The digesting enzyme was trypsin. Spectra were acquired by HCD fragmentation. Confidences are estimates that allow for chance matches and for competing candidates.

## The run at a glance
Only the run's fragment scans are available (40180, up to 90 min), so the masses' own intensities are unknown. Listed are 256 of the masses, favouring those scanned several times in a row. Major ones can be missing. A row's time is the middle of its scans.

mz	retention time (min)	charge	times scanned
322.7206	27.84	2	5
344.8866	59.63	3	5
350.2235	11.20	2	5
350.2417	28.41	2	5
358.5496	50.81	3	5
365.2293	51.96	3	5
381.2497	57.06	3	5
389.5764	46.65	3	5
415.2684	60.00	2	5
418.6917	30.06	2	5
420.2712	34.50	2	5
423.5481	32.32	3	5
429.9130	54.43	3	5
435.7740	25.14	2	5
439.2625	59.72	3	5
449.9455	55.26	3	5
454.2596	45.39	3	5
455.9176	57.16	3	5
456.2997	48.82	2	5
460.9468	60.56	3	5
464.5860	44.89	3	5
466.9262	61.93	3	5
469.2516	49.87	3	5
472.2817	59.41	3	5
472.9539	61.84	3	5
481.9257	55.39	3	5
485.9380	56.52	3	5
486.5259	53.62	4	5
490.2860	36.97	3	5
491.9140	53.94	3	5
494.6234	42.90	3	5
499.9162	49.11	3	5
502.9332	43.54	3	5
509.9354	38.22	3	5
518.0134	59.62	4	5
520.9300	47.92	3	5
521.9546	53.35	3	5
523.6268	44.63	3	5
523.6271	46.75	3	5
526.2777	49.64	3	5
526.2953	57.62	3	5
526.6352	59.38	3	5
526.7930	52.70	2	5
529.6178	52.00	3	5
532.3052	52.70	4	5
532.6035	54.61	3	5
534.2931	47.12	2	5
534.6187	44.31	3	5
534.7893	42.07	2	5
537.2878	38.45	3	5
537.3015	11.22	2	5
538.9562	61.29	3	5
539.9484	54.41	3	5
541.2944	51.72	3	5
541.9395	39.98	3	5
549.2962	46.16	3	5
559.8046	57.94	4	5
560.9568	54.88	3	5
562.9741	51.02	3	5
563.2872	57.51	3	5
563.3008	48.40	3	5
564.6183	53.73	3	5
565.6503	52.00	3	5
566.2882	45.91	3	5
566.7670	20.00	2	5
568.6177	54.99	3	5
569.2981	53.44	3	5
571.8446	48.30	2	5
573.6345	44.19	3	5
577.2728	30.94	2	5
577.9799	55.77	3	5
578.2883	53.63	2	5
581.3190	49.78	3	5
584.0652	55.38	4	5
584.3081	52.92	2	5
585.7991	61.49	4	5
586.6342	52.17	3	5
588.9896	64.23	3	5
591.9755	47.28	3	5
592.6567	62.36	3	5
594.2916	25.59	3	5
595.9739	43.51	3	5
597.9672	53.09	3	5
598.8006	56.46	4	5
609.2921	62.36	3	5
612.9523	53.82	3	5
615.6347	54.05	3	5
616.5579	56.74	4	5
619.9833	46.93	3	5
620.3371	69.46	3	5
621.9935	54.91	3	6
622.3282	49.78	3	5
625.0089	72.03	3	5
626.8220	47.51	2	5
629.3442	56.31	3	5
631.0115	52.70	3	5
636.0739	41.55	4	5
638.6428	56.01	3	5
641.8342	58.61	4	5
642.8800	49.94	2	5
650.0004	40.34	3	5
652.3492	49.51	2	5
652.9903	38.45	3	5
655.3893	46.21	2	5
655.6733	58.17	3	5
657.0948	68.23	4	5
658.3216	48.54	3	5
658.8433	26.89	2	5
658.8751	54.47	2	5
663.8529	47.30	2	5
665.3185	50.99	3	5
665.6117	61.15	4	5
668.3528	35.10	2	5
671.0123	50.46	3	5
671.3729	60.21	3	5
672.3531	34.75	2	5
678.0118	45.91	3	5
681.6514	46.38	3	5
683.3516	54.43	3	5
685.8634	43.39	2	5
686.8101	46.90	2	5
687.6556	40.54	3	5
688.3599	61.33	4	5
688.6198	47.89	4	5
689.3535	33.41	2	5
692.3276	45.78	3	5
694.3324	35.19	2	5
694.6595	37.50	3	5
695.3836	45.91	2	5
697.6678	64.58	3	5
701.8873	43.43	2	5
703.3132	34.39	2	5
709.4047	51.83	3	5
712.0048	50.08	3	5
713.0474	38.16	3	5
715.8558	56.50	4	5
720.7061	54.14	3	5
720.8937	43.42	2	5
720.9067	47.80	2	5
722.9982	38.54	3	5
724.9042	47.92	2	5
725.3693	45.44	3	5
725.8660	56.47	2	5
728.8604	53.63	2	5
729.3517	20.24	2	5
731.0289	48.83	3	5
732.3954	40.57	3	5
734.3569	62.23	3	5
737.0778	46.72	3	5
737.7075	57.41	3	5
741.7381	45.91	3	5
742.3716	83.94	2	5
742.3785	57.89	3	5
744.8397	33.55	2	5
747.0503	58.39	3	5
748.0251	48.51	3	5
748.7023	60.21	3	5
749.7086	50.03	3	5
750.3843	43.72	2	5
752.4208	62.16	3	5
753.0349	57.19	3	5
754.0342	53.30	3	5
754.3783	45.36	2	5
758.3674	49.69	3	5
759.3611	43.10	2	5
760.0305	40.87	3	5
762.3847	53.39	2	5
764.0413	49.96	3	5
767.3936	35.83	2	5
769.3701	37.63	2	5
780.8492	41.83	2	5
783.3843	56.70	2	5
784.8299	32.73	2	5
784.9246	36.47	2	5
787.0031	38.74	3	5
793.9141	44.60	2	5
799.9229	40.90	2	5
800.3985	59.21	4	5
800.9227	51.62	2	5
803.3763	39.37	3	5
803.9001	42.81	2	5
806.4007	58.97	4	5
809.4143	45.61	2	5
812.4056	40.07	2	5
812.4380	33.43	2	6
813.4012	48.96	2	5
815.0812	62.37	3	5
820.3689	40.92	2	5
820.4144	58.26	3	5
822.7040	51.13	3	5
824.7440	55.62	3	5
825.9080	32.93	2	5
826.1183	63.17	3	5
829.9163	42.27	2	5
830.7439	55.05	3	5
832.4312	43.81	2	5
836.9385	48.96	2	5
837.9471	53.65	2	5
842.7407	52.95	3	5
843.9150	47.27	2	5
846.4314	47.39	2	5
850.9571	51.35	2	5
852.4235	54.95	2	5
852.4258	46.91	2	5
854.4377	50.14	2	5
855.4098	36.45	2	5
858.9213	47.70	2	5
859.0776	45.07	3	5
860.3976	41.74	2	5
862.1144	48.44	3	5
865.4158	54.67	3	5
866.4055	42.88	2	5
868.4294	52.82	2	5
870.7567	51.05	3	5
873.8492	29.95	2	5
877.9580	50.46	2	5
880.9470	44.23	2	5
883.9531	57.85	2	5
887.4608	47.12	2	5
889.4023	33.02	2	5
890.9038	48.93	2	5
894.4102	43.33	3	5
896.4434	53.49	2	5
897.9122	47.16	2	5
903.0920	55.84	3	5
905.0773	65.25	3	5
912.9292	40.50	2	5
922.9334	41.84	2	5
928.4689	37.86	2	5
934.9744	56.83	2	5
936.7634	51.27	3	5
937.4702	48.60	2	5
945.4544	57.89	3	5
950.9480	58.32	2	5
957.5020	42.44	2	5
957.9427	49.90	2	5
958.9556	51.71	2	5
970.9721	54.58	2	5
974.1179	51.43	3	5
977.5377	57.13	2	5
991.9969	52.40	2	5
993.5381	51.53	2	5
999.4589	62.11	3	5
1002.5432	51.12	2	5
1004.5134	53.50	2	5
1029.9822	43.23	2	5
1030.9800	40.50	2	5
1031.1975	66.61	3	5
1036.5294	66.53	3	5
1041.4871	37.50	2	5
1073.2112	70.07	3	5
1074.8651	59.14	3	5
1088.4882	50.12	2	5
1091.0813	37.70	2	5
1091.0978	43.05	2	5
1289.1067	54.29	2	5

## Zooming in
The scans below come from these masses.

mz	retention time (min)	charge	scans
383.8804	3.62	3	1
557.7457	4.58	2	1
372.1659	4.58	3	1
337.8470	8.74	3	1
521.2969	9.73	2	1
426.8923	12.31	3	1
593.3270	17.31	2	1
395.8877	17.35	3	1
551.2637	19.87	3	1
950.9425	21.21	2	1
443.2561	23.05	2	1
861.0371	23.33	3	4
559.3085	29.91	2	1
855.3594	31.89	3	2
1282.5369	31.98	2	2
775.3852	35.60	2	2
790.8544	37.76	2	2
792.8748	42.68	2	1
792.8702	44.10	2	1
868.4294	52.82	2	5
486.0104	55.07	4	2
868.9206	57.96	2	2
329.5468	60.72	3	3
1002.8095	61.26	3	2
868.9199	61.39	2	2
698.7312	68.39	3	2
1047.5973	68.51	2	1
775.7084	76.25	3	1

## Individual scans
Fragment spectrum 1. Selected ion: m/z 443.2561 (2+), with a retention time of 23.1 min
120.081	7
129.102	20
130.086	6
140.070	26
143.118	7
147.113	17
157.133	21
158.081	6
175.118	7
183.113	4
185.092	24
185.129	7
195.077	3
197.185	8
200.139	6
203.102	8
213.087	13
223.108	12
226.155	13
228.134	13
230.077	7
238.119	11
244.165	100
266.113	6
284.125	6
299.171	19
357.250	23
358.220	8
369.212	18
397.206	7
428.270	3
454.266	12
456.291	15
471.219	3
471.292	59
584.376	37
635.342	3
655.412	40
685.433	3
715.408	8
Peptide call: ETAINLPK - secure
Ion assignments:
147.113 y1
244.165 y2
357.250 y3
471.292 y4
584.376 y5
655.412 y6
129.102 y1-18
130.086 y1-17
226.155 y2-18
454.266 y4-17
213.087 b2-18
284.125 b3-18
397.206 b4-18
203.102 a2
157.133 internal-AI-28
185.129 internal-AI
200.139 internal-IN-28
228.134 internal-IN
299.171 internal-AIN

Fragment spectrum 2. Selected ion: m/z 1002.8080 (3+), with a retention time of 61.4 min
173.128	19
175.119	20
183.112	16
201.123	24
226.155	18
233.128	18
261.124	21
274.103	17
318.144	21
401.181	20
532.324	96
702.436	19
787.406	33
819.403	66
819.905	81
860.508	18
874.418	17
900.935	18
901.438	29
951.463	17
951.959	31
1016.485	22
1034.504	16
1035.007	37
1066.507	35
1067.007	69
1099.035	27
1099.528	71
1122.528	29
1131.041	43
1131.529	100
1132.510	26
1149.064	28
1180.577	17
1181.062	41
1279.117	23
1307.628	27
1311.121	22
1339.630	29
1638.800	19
Peptide call: LSEGPYVETETYPKEM(+15.99)EM(+15.99)SAAVPFLR - probable
Ion assignments:
175.119 y1
532.324 y4
702.436 y6
860.508 y8
819.403 y14^2
900.935 y15^2
951.463 y16^2
1066.507 y18^2
1131.041 y19^2
1180.577 y20^2
201.123 b2
787.406 y14-64^2
1034.504 y18-64^2
1099.035 y19-64^2
1122.528 y19-17^2
183.112 b2-18
173.128 a2
274.103 internal-SEG
318.144 internal-GPY
819.905 y14^2 isotope
901.438 y15^2 isotope
951.959 y16^2 isotope
1035.007 y18-64^2 isotope
1067.007 y18^2 isotope

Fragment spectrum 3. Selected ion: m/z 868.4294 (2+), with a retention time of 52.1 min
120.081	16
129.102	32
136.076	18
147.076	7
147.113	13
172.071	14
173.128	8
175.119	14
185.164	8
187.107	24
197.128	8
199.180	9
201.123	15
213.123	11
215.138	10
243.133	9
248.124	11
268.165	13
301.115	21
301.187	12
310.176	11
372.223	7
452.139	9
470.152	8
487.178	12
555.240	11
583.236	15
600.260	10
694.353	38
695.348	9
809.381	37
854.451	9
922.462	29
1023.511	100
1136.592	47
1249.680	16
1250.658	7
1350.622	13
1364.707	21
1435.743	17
Peptide call: NGEADLITLDGGEIYR - secure
Ion assignments:
175.119 y1
694.353 y6
809.381 y7
922.462 y8
1023.511 y9
1136.592 y10
1249.680 y11
1364.707 y12
1435.743 y13
172.071 b2
301.115 b3
487.178 b5
600.260 b6
470.152 b5-17
583.236 b6-17
197.128 internal-IT-18
215.138 internal-IT
243.133 internal-EI
136.076 Y immonium

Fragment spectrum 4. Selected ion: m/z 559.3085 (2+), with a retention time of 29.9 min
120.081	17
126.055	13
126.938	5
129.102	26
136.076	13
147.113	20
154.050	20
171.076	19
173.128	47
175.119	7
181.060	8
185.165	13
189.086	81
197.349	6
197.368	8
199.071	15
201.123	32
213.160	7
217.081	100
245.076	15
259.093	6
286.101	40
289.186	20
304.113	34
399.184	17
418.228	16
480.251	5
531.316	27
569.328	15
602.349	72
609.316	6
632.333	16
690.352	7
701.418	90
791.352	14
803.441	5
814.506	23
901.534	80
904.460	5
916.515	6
Peptide call: SESLVALEAAK - secure
Ion assignments:
147.113 y1
289.186 y3
418.228 y4
531.316 y5
602.349 y6
701.418 y7
814.506 y8
901.534 y9
217.081 b2
304.113 b3
129.102 y1-18
201.123 y2-17
199.071 b2-18
286.101 b3-18
399.184 b4-18
189.086 a2
185.165 internal-LV-28
213.160 internal-LV

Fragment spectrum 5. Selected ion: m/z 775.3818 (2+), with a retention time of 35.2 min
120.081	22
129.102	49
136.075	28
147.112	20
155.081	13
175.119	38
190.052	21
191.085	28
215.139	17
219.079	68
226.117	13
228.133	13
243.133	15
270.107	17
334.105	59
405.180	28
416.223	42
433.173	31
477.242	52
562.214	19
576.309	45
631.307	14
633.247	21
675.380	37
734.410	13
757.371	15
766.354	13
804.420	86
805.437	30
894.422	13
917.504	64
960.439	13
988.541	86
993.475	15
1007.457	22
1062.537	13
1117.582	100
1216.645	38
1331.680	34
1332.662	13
Peptide call: M(+15.99)ADVEAIEVVGGSTR - secure
Ion assignments:
175.119 y1
477.242 y5
576.309 y6
675.380 y7
804.420 y8
917.504 y9
988.541 y10
1117.582 y11
1216.645 y12
1331.680 y13
219.079 b2
334.105 b3
433.173 b4
562.214 b5
633.247 b6
155.081 b2-64
270.107 b3-64
191.085 a2
405.180 a4
215.139 internal-IE-28
243.133 internal-IE

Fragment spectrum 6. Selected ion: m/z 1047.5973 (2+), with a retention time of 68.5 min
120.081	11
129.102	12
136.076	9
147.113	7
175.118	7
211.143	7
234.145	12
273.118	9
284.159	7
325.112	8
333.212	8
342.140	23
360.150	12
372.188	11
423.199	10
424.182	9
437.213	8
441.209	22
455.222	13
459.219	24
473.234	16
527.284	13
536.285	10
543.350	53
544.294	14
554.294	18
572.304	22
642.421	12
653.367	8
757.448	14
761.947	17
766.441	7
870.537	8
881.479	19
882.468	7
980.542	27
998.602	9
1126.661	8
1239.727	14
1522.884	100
Peptide call: LSSGGAVPSVLQQIDVPLVSK - secure
Ion assignments:
147.113 y1
234.145 y2
333.212 y3
543.350 y5
642.421 y6
757.448 y7
870.537 y8
998.602 y9
1126.661 y10
1239.727 y11
1522.884 y14
761.947 y14^2
473.234 b6
572.304 b7
129.102 y1-18
455.222 b6-18
554.294 b7-18
211.143 internal-PL
273.118 internal-SGGA
284.159 internal-VPS

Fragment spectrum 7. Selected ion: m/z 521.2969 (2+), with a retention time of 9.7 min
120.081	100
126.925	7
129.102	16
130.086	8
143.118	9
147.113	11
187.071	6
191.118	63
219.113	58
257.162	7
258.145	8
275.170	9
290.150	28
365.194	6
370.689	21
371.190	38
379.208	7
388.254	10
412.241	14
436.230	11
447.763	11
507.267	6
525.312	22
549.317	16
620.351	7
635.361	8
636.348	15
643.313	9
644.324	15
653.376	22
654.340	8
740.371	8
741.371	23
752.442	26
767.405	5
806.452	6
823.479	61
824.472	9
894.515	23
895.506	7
Peptide call: FAAVQHIQK - secure
Ion assignments:
147.113 y1
275.170 y2
388.254 y3
525.312 y4
653.376 y5
752.442 y6
823.479 y7
412.241 y7^2
894.515 y8
447.763 y8^2
219.113 b2
290.150 b3
654.340 b6
129.102 y1-18
130.086 y1-17
257.162 y2-18
258.145 y2-17
636.348 y5-17
806.452 y7-17
191.118 a2
365.194 internal-VQH
379.208 internal-QHI
436.230 internal-AVQH
507.267 internal-QHIQ
120.081 F immonium

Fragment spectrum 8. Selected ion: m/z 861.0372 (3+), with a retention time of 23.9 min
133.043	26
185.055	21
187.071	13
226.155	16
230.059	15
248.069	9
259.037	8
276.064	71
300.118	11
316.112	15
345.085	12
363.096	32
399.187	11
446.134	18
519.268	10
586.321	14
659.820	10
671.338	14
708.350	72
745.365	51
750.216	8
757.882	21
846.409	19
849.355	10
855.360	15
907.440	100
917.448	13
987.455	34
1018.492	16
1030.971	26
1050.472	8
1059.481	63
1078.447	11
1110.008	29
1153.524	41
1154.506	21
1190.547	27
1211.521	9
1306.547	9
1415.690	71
Peptide call: C(+57.02)DSTGSC(+57.02)PSDVPKGDTATPEC(+57.02)ALR - secure
Ion assignments:
519.268 y4
745.365 y6
846.409 y7
917.448 y8
1018.492 y9
1190.547 y11
659.820 y12^2
1415.690 y13
708.350 y13^2
757.882 y14^2
907.440 y17^2
987.455 y18^2
1030.971 y19^2
1059.481 y20^2
1110.008 y21^2
1153.524 y22^2
276.064 b2
363.096 b3
1050.472 y20-18^2
345.085 b3-18
446.134 b4-18
750.216 b7-18
133.043 a1
248.069 a2
855.360 p-17^3
226.155 internal-PK
300.118 internal-PSD
399.187 internal-PSDV

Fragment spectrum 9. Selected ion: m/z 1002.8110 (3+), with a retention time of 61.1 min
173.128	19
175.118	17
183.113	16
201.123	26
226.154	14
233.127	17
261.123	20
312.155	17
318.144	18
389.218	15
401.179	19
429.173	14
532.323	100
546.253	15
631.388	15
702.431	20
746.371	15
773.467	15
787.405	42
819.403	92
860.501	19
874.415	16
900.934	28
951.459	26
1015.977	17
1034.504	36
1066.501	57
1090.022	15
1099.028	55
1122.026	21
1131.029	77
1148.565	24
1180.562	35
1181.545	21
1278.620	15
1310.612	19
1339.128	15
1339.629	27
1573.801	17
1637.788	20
Same precursor as scan 2 and at about the same time. Shared peaks include scan 2's y6, y8, y14^2, y15^2, y16^2, y18^2, y19^2 and y20^2.
Peptide call: LSEGPYVETETYPKEM(+15.99)EM(+15.99)SAAVPFLR - secure
Ion assignments:
175.118 y1
532.323 y4
631.388 y5
702.431 y6
773.467 y7
860.501 y8
1637.788 y14
819.403 y14^2
900.934 y15^2
951.459 y16^2
1015.977 y17^2
1066.501 y18^2
1131.029 y19^2
1180.562 y20^2
1310.612 y22^2
1339.128 y23^2
201.123 b2
746.371 b7
1573.801 y14-64
787.405 y14-64^2
1034.504 y18-64^2
1099.028 y19-64^2
1122.026 y19-18^2
1148.565 y20-64^2
1278.620 y22-64^2
183.113 b2-18
312.155 b3-18
173.128 a2
226.154 internal-PK
233.127 internal-PY-28
261.123 internal-PY
318.144 internal-GPY
389.218 internal-YPK
1339.629 y23^2 isotope

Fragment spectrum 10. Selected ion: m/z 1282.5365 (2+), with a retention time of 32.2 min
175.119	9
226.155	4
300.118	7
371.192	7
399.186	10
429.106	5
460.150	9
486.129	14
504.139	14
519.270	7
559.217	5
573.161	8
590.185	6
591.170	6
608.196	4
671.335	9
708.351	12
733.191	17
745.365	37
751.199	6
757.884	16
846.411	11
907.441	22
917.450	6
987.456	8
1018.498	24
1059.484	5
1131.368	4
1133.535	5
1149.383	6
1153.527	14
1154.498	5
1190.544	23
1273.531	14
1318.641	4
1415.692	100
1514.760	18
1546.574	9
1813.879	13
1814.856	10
Against scan 8, the neutral mass is about 17.03 Da lighter. The peaks in common include that scan's y11, y13, y13^2, y14^2, y17^2, y18^2, y20^2 and y22^2.
Peptide call: C(+39.99)DSTGSC(+57.02)PSDVPKGDTATPEC(+57.02)ALR - favoured
Ion assignments:
175.119 y1
519.270 y4
745.365 y6
846.411 y7
917.450 y8
1018.498 y9
1190.544 y11
1318.641 y12
1415.692 y13
708.351 y13^2
1514.760 y14
757.884 y14^2
1813.879 y17
907.441 y17^2
987.456 y18^2
1059.484 y20^2
1153.527 y22^2
504.139 b5
591.170 b6
751.199 b7
1149.383 b11
1546.574 b15
429.106 b4-18
486.129 b5-18
573.161 b6-18
733.191 b7-18
1131.368 b11-18
1273.531 p-18^2
226.155 internal-PK
300.118 internal-PSD
371.192 internal-TATP
399.186 internal-PSDV
460.150 internal-C(+57.02)PSD

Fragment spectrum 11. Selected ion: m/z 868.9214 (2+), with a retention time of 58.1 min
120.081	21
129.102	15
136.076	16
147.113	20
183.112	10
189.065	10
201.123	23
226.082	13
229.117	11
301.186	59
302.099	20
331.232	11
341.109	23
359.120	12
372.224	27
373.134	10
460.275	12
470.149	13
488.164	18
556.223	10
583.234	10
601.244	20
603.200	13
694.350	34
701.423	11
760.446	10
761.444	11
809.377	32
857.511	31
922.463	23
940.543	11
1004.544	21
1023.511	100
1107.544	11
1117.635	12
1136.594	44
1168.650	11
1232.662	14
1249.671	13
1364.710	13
Against scan 3, the neutral mass is about 0.98 Da heavier. Recurring here: that scan's y6, y7, y8, y9, y10, y11 and y12. Moved by the same mass: scan 3's b3 to 302.099, b5 to 488.164, b6 to 601.244.
Peptide call: N(+0.98)GEADLITLDGGEIYR - secure
Ion assignments:
694.350 y6
809.377 y7
922.463 y8
1023.511 y9
1136.594 y10
1249.671 y11
1364.710 y12
302.099 b3
373.134 b4
488.164 b5
601.244 b6
1232.662 y11-17
470.149 b5-18
583.234 b6-18
201.123 internal-DL-28
229.117 internal-DL
359.120 internal-DGGE
136.076 Y immonium

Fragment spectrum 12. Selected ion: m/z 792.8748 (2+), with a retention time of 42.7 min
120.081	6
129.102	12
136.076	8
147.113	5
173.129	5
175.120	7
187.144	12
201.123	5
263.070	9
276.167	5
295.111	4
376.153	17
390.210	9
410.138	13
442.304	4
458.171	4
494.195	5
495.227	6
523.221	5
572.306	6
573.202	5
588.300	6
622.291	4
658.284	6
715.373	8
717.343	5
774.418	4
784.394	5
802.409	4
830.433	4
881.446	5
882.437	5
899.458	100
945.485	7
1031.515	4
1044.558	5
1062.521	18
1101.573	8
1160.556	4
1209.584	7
Peptide call: IDM(+15.99)FYPSPLDNTR - secure
Ion assignments:
175.120 y1
276.167 y2
390.210 y3
715.373 y6
802.409 y7
899.458 y8
1062.521 y9
1209.584 y10
376.153 b3
523.221 b4
784.394 y7-18
881.446 y8-18
882.437 y8-17
622.291 b5-64
201.123 a2
495.227 a4
263.070 internal-DM(+15.99)
295.111 internal-M(+15.99)F
410.138 internal-DM(+15.99)F
573.202 internal-DM(+15.99)FY
120.081 F immonium
136.076 Y immonium

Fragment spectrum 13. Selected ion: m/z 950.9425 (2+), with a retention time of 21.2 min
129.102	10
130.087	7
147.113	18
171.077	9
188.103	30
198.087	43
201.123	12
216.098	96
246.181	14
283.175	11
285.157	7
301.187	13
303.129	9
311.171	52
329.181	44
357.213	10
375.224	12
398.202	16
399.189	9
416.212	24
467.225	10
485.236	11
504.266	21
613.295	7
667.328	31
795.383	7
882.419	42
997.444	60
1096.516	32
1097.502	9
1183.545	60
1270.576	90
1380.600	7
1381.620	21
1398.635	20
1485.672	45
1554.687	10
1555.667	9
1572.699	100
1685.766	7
Peptide call: NTISSQSSVDSQYEEVK - secure
Ion assignments:
147.113 y1
246.181 y2
375.224 y3
504.266 y4
667.328 y5
795.383 y6
882.419 y7
997.444 y8
1096.516 y9
1183.545 y10
1270.576 y11
1398.635 y12
1485.672 y13
1572.699 y14
216.098 b2
329.181 b3
416.212 b4
129.102 y1-18
130.087 y1-17
357.213 y3-18
1381.620 y12-17
1554.687 y14-18
1555.667 y14-17
198.087 b2-18
311.171 b3-18
398.202 b4-18
399.189 b4-17
485.236 b5-18
613.295 b6-18
188.103 a2
301.187 a3
201.123 internal-IS
303.129 internal-SSQ

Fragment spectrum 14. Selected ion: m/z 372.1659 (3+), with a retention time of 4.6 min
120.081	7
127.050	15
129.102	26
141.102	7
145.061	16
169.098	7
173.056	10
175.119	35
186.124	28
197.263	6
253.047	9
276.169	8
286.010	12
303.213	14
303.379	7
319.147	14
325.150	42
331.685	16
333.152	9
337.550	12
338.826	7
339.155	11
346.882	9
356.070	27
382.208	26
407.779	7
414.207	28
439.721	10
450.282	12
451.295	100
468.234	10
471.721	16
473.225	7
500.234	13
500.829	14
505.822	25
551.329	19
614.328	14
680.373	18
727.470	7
Peptide call: DGDM(+15.99)ETFKR - secure
Ion assignments:
175.119 y1
303.213 y2
450.282 y3
551.329 y4
276.169 y4^2
680.373 y5
414.207 y6^2
471.721 y7^2
500.234 y8^2
173.056 b2
331.685 y5-18^2
382.208 y6-64^2
439.721 y7-64^2
468.234 y8-64^2
145.061 a2
120.081 F immonium

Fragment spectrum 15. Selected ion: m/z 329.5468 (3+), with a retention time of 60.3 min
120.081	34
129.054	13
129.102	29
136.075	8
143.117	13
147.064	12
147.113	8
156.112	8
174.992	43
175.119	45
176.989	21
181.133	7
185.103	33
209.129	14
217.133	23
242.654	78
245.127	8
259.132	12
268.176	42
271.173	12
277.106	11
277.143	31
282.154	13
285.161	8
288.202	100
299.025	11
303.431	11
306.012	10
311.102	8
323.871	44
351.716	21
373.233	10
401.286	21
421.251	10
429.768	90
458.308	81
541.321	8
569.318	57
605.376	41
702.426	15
Peptide call: KRPFGILR - secure
Ion assignments:
175.119 y1
288.202 y2
401.286 y3
458.308 y4
605.376 y5
702.426 y6
351.716 y6^2
429.768 y7^2
271.173 y2-17
421.251 y7-17^2
268.176 b2-17
569.318 b5-17
285.161 b5-17^2
323.871 p-17^3
217.133 internal-PF-28
245.127 internal-PF
120.081 F immonium

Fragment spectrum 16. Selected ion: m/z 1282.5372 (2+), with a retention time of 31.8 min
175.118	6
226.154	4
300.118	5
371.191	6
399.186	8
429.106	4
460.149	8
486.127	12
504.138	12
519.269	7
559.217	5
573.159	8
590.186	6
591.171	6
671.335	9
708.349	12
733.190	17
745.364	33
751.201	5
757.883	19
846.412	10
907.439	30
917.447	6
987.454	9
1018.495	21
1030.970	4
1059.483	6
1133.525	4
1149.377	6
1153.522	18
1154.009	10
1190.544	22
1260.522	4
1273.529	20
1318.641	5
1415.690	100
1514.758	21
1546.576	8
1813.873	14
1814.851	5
Relative to scan 8, the neutral mass is about 17.03 Da lighter. The peaks in common include scan 8's y13, y13^2, y14^2, y17^2, y18^2, y19^2, y20^2 and y22^2.
Peptide call: C(+39.99)DSTGSC(+57.02)PSDVPKGDTATPEC(+57.02)ALR - favoured
Ion assignments:
175.118 y1
519.269 y4
745.364 y6
846.412 y7
917.447 y8
1018.495 y9
1133.525 y10
1190.544 y11
1318.641 y12
1415.690 y13
708.349 y13^2
1514.758 y14
757.883 y14^2
1813.873 y17
907.439 y17^2
987.454 y18^2
1030.970 y19^2
1059.483 y20^2
1153.522 y22^2
504.138 b5
591.171 b6
751.201 b7
1149.377 b11
1546.576 b15
429.106 b4-18
486.127 b5-18
573.159 b6-18
733.190 b7-18
1273.529 p-18^2
226.154 internal-PK
300.118 internal-PSD
371.191 internal-TATP
399.186 internal-PSDV
460.149 internal-C(+57.02)PSD

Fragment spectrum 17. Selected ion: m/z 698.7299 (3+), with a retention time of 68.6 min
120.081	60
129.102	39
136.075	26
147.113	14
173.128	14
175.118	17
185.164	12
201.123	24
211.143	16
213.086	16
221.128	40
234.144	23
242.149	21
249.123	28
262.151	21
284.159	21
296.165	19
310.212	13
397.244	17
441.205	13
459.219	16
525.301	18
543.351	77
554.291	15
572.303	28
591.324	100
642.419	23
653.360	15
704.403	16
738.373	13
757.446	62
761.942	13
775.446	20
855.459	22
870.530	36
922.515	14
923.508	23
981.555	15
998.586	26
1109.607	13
Same neutral mass as scan 6, at another charge and at about the same time. Shared peaks include that scan's y1, y2, y5, y6, y7, y8, y9 and y14^2.
Peptide call: LSSGGAVPSVLQQIDVPLVSK - secure
Ion assignments:
147.113 y1
234.144 y2
543.351 y5
642.419 y6
757.446 y7
870.530 y8
998.586 y9
761.942 y14^2
201.123 b2
572.303 b7
855.459 b10
129.102 y1-18
981.555 y9-17
554.291 b7-18
738.373 b9-18
173.128 a2
211.143 internal-PL
242.149 internal-LQ
284.159 internal-VPS
310.212 internal-VPL
397.244 internal-PSVL
525.301 internal-PSVLQ
653.360 internal-PSVLQQ

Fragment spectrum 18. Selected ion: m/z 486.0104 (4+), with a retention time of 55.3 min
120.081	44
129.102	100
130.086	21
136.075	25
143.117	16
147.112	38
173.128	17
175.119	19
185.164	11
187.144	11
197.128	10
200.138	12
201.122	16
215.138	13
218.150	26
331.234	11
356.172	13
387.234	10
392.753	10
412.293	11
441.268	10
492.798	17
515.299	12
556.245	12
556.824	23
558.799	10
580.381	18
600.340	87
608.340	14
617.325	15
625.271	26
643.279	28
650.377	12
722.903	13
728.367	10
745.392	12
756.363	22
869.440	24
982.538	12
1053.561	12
Peptide call: AFHEASVSQDRPTAILAK - secure
Ion assignments:
147.112 y1
218.150 y2
331.234 y3
492.798 y9^2
556.824 y10^2
600.340 y11^2
356.172 b3
556.245 b5
643.279 b6
129.102 y1-18
130.086 y1-17
200.138 y2-18
201.122 y2-17
625.271 b6-18
120.081 F immonium

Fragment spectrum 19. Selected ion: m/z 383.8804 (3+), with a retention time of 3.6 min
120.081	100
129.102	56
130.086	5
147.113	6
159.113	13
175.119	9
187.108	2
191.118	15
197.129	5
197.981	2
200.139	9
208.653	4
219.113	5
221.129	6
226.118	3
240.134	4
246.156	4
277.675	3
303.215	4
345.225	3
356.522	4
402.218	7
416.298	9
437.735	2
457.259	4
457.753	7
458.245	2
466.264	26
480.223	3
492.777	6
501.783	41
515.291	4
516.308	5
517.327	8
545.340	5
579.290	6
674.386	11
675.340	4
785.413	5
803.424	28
Peptide call: FAKEEELRK - secure
Ion assignments:
147.113 y1
303.215 y2
416.298 y3
208.653 y3^2
545.340 y4
674.386 y5
803.424 y6
402.218 y6^2
466.264 y7^2
501.783 y8^2
219.113 b2
129.102 y1-18
130.086 y1-17
200.139 y3-17^2
785.413 y6-18
457.259 y7-18^2
457.753 y7-17^2
492.777 y8-18^2
191.118 a2
120.081 F immonium

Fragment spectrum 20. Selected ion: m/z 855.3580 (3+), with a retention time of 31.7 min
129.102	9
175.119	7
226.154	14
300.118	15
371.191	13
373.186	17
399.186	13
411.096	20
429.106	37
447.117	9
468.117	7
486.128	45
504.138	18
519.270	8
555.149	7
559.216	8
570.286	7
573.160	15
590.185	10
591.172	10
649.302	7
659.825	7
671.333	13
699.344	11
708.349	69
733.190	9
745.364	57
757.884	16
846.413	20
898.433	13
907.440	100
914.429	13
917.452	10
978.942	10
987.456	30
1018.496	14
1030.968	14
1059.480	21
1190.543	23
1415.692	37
Compared with scan 8, the neutral mass is about 17.04 Da lighter. Recurring here: scan 8's y12^2, y13, y13^2, y14^2, y17^2, y18^2, y19^2 and y20^2.
Peptide call: C(+39.99)DSTGSC(+57.02)PSDVPKGDTATPEC(+57.02)ALR - favoured
Ion assignments:
175.119 y1
519.270 y4
745.364 y6
373.186 y6^2
846.413 y7
917.452 y8
1018.496 y9
1190.543 y11
659.825 y12^2
1415.692 y13
708.349 y13^2
757.884 y14^2
907.440 y17^2
987.456 y18^2
1030.968 y19^2
1059.480 y20^2
447.117 b4
504.138 b5
591.172 b6
699.344 y13-18^2
898.433 y17-18^2
978.942 y18-17^2
429.106 b4-18
486.128 b5-18
573.160 b6-18
733.190 b7-18
226.154 internal-PK
300.118 internal-PSD
371.191 internal-TATP
399.186 internal-PSDV
570.286 internal-PKGDTA

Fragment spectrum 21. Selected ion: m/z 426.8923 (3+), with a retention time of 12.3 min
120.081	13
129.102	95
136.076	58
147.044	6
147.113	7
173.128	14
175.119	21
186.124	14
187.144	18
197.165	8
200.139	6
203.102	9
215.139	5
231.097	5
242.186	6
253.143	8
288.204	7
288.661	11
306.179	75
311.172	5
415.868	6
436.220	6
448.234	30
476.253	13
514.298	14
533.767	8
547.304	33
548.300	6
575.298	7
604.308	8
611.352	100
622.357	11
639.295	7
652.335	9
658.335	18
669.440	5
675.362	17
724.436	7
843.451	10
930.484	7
Peptide call: YGKSPAQVC(+57.02)IR - secure
Ion assignments:
175.119 y1
288.204 y2
448.234 y3
547.304 y4
675.362 y5
843.451 y7
930.484 y8
436.220 b4
604.308 b6
658.335 y5-17
136.076 Y immonium

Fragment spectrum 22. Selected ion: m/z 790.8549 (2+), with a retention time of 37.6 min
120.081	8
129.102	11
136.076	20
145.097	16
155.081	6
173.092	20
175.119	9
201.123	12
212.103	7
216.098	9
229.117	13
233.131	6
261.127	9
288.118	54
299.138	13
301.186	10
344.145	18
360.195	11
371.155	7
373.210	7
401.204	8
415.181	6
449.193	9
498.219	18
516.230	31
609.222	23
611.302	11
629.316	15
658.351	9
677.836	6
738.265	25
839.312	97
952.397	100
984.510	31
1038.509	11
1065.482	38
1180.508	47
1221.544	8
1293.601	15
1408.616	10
Peptide call: TADLDIITEC(+57.02)GC(+57.02)GR - secure
Ion assignments:
175.119 y1
449.193 y4
609.222 y5
738.265 y6
839.312 y7
952.397 y8
1065.482 y9
1180.508 y10
1293.601 y11
1408.616 y12
173.092 b2
288.118 b3
401.204 b4
516.230 b5
629.316 b6
155.081 b2-18
498.219 b5-18
611.302 b6-18
145.097 a2
373.210 a4
201.123 internal-DL-28
229.117 internal-DL
344.145 internal-DLD
415.181 internal-ADLD

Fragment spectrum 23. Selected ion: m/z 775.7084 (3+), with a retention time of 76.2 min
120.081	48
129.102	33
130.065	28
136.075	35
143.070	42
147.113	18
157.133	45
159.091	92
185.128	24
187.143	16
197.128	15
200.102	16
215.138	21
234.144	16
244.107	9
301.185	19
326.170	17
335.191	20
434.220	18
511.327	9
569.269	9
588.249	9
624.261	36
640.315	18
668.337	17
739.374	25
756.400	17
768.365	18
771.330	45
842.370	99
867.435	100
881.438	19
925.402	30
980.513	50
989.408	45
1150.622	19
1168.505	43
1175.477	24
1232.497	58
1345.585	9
Peptide call: VPVEGWAQILGWM(+15.99)AFC(+57.02)ETSK - secure
Ion assignments:
147.113 y1
234.144 y2
335.191 y3
624.261 y5
771.330 y6
842.370 y7
989.408 y8
1175.477 y9
588.249 y9^2
1232.497 y10
1345.585 y11
197.128 b2
668.337 b6
739.374 b7
867.435 b8
980.513 b9
1150.622 b11
129.102 y1-18
925.402 y8-64
1168.505 y10-64
200.102 internal-AQ
244.107 internal-GW
326.170 internal-PVE
569.269 internal-PVEGW
120.081 F immonium
159.091 W immonium

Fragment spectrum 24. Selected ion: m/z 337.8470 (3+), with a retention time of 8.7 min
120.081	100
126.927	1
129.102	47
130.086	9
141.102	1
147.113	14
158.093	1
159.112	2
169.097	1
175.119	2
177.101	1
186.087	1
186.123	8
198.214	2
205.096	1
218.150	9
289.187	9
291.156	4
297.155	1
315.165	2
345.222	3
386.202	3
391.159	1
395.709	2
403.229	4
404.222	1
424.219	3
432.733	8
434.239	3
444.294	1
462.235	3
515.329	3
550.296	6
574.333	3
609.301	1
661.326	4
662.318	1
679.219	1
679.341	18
Peptide call: FGKEFNAAK - secure
Ion assignments:
147.113 y1
218.150 y2
289.187 y3
403.229 y4
550.296 y5
679.341 y6
404.222 y7^2
432.733 y8^2
205.096 b2
462.235 b4
609.301 b5
129.102 y1-18
130.086 y1-17
386.202 y4-17
661.326 y6-18
662.318 y6-17
395.709 y7-17^2
424.219 y8-17^2
158.093 b3-18^2
177.101 a2
434.239 a4
186.087 internal-NA
186.123 internal-GK
297.155 internal-GKE-18
315.165 internal-GKE
391.159 internal-EFN
120.081 F immonium

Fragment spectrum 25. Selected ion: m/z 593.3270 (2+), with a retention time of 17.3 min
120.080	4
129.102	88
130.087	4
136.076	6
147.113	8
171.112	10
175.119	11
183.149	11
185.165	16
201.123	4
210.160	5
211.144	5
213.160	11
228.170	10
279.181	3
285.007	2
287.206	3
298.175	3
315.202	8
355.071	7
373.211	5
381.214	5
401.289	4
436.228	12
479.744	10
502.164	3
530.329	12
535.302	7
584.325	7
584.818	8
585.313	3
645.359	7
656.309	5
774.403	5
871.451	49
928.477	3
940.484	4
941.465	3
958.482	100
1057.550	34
Peptide call: KVSPEDEIIR - secure
Ion assignments:
175.119 y1
401.289 y3
530.329 y4
645.359 y5
774.403 y6
871.451 y7
436.228 y7^2
958.482 y8
479.744 y8^2
1057.550 y9
228.170 b2
315.202 b3
210.160 b2-18
211.144 b2-17
298.175 b3-17
287.206 a3
584.325 p-18^2
584.818 p-17^2

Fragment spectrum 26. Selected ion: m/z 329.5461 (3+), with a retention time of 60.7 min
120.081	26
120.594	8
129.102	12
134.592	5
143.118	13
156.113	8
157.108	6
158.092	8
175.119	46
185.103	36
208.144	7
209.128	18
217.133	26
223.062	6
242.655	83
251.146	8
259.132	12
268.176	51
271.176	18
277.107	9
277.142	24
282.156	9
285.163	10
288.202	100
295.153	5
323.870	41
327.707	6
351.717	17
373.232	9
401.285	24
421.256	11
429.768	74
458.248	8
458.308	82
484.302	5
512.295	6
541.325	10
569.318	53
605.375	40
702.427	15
The same precursor as scan 15 and at about the same time. Shared peaks include scan 15's y1, y2, y3, y4, y5, y6, y6^2 and y7^2.
Peptide call: KRPFGILR - secure
Ion assignments:
175.119 y1
288.202 y2
401.285 y3
458.308 y4
605.375 y5
702.427 y6
351.717 y6^2
429.768 y7^2
157.108 y1-18
158.092 y1-17
271.176 y2-17
421.256 y7-17^2
268.176 b2-17
134.592 b2-17^2
512.295 b4-17
569.318 b5-17
285.163 b5-17^2
323.870 p-17^3
458.248 internal-RPFG
120.081 F immonium

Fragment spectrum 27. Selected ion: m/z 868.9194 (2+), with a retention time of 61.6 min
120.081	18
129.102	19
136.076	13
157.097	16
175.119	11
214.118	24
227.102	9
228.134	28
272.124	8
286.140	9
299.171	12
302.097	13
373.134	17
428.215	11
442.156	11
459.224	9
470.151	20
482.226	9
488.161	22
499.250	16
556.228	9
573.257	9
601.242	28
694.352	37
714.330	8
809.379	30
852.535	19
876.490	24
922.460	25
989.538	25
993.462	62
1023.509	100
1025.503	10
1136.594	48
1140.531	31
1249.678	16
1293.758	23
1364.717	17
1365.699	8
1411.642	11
The same precursor as scan 11, but 3 min later. Recurring here: that scan's b6, y6, y7, y8, y9, y10, y11 and y12.
Peptide call: N(+0.98)GEADLITLDGGEIYR - secure
Ion assignments:
175.119 y1
694.352 y6
809.379 y7
922.460 y8
1023.509 y9
1136.594 y10
1249.678 y11
1364.717 y12
302.097 b3
373.134 b4
488.161 b5
601.242 b6
714.330 b7
470.151 b5-18
286.140 internal-LDG
136.076 Y immonium

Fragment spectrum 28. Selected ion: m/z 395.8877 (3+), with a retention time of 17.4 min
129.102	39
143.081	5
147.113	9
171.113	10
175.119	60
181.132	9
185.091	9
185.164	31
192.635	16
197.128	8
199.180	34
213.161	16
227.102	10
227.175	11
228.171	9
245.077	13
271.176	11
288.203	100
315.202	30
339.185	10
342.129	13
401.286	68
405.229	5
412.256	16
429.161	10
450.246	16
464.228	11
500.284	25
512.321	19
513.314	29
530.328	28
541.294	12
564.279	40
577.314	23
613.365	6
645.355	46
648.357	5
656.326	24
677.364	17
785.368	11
Same neutral mass as scan 25, at another charge and at about the same time. Recurring here: scan 25's b2, b3, y1, y3, y4 and y5.
Peptide call: KVSPEDEIIR - secure
Ion assignments:
175.119 y1
288.203 y2
401.286 y3
530.328 y4
645.355 y5
228.171 b2
315.202 b3
412.256 b4
541.294 b5
656.326 b6
785.368 b7
271.176 y2-17
192.635 y3-17^2
512.321 y4-18
185.091 internal-SP
199.180 internal-II-28
227.102 internal-PE
227.175 internal-II
245.077 internal-ED
342.129 internal-PED
429.161 internal-SPED

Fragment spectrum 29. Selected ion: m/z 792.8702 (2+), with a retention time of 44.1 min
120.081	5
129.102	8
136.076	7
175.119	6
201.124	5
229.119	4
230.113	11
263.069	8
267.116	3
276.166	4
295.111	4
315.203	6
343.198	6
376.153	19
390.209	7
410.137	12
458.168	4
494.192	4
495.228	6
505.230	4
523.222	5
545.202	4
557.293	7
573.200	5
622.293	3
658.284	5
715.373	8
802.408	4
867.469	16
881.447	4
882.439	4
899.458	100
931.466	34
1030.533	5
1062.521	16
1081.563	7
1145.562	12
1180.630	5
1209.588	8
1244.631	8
The same precursor as scan 12. The peaks in common include scan 12's y1, y2, y3, y6, y7, y8, y9 and y10.
Peptide call: IDM(+15.99)FYPSPLDNTR - secure
Ion assignments:
175.119 y1
276.166 y2
390.209 y3
715.373 y6
802.408 y7
899.458 y8
1062.521 y9
1209.588 y10
229.119 b2
376.153 b3
523.222 b4
881.447 y8-18
882.439 y8-17
201.124 a2
495.228 a4
263.069 internal-DM(+15.99)
267.116 internal-M(+15.99)F-28
295.111 internal-M(+15.99)F
410.137 internal-DM(+15.99)F
573.200 internal-DM(+15.99)FY
120.081 F immonium
136.076 Y immonium

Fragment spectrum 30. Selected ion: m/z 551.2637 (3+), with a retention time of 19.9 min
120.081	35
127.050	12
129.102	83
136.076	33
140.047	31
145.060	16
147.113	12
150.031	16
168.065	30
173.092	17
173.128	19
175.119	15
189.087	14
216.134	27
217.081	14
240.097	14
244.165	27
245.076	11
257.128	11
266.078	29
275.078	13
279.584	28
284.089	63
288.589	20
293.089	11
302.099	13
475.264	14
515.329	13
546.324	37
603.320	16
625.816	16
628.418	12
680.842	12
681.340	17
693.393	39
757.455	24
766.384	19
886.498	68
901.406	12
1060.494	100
Peptide call: GSEQAEDELFSSKPK - probable
Ion assignments:
147.113 y1
244.165 y2
546.324 y5
693.393 y6
625.816 y11^2
145.060 b2
129.102 y1-18
680.842 y12-18^2
127.050 b2-18
120.081 F immonium
681.340 y12-18^2 isotope

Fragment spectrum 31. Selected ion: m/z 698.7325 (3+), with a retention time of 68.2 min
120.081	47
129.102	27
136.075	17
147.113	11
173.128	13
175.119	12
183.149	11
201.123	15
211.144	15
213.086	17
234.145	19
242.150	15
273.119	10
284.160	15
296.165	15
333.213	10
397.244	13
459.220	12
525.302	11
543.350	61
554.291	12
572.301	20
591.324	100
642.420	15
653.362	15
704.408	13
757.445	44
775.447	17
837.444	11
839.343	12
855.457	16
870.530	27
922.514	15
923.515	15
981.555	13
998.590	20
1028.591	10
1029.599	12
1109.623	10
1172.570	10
The same neutral mass as scan 6, at another charge and at about the same time. Recurring here: scan 6's y1, y2, y3, y5, y6, y7, y8 and y9.
Peptide call: LSSGGAVPSVLQQIDVPLVSK - secure
Ion assignments:
147.113 y1
234.145 y2
333.213 y3
543.350 y5
642.420 y6
757.445 y7
870.530 y8
998.590 y9
201.123 b2
572.301 b7
855.457 b10
129.102 y1-18
981.555 y9-17
1109.623 y10-17
704.408 y13-18^2
554.291 b7-18
837.444 b10-18
173.128 a2
183.149 internal-PL-28
211.144 internal-PL
242.150 internal-LQ
273.119 internal-SGGA
284.160 internal-VPS
397.244 internal-PSVL
525.302 internal-PSVLQ
653.362 internal-PSVLQQ

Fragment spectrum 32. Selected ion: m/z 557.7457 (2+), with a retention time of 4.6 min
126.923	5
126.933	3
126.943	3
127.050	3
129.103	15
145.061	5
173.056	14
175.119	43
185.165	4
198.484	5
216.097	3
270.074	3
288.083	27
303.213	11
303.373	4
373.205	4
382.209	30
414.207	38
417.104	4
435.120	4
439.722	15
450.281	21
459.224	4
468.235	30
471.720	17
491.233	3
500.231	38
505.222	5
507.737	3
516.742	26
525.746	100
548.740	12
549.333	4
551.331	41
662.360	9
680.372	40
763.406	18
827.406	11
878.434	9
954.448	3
The same neutral mass as scan 14, in a different charge state and at about the same time. Recurring here: scan 14's y1, y2, y3, y4, y5, y6^2, y7^2 and y8^2.
Peptide call: DGDM(+15.99)ETFKR - secure
Ion assignments:
175.119 y1
303.213 y2
450.281 y3
551.331 y4
680.372 y5
827.406 y6
414.207 y6^2
471.720 y7^2
500.231 y8^2
173.056 b2
288.083 b3
435.120 b4
662.360 y5-18
763.406 y6-64
382.209 y6-64^2
878.434 y7-64
439.722 y7-64^2
468.235 y8-64^2
270.074 b3-18
417.104 b4-18
145.061 a2
525.746 p-64^2
548.740 p-18^2

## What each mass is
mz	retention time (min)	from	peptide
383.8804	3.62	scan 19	FAKEEELRK
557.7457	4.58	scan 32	DGDM(+15.99)ETFKR
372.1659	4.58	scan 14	DGDM(+15.99)ETFKR
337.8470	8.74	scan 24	FGKEFNAAK
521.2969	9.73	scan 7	FAAVQHIQK
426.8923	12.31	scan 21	YGKSPAQVC(+57.02)IR
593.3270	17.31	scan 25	KVSPEDEIIR
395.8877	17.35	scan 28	KVSPEDEIIR
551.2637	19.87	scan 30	GSEQAEDELFSSKPK
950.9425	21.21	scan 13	NTISSQSSVDSQYEEVK
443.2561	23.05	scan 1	ETAINLPK
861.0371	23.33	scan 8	C(+57.02)DSTGSC(+57.02)PSDVPKGDTATPEC(+57.02)ALR
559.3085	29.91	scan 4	SESLVALEAAK
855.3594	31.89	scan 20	C(+39.99)DSTGSC(+57.02)PSDVPKGDTATPEC(+57.02)ALR (uncertain)
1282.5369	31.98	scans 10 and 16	C(+39.99)DSTGSC(+57.02)PSDVPKGDTATPEC(+57.02)ALR (uncertain)
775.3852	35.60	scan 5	M(+15.99)ADVEAIEVVGGSTR
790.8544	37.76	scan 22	TADLDIITEC(+57.02)GC(+57.02)GR
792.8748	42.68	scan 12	IDM(+15.99)FYPSPLDNTR
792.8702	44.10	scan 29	IDM(+15.99)FYPSPLDNTR
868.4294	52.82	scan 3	NGEADLITLDGGEIYR
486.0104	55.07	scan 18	AFHEASVSQDRPTAILAK
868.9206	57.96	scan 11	N(+0.98)GEADLITLDGGEIYR
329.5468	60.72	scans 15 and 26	KRPFGILR
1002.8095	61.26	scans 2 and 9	LSEGPYVETETYPKEM(+15.99)EM(+15.99)SAAVPFLR
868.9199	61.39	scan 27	N(+0.98)GEADLITLDGGEIYR
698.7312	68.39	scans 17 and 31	LSSGGAVPSVLQQIDVPLVSK
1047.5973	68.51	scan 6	LSSGGAVPSVLQQIDVPLVSK
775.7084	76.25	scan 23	VPVEGWAQILGWM(+15.99)AFC(+57.02)ETSK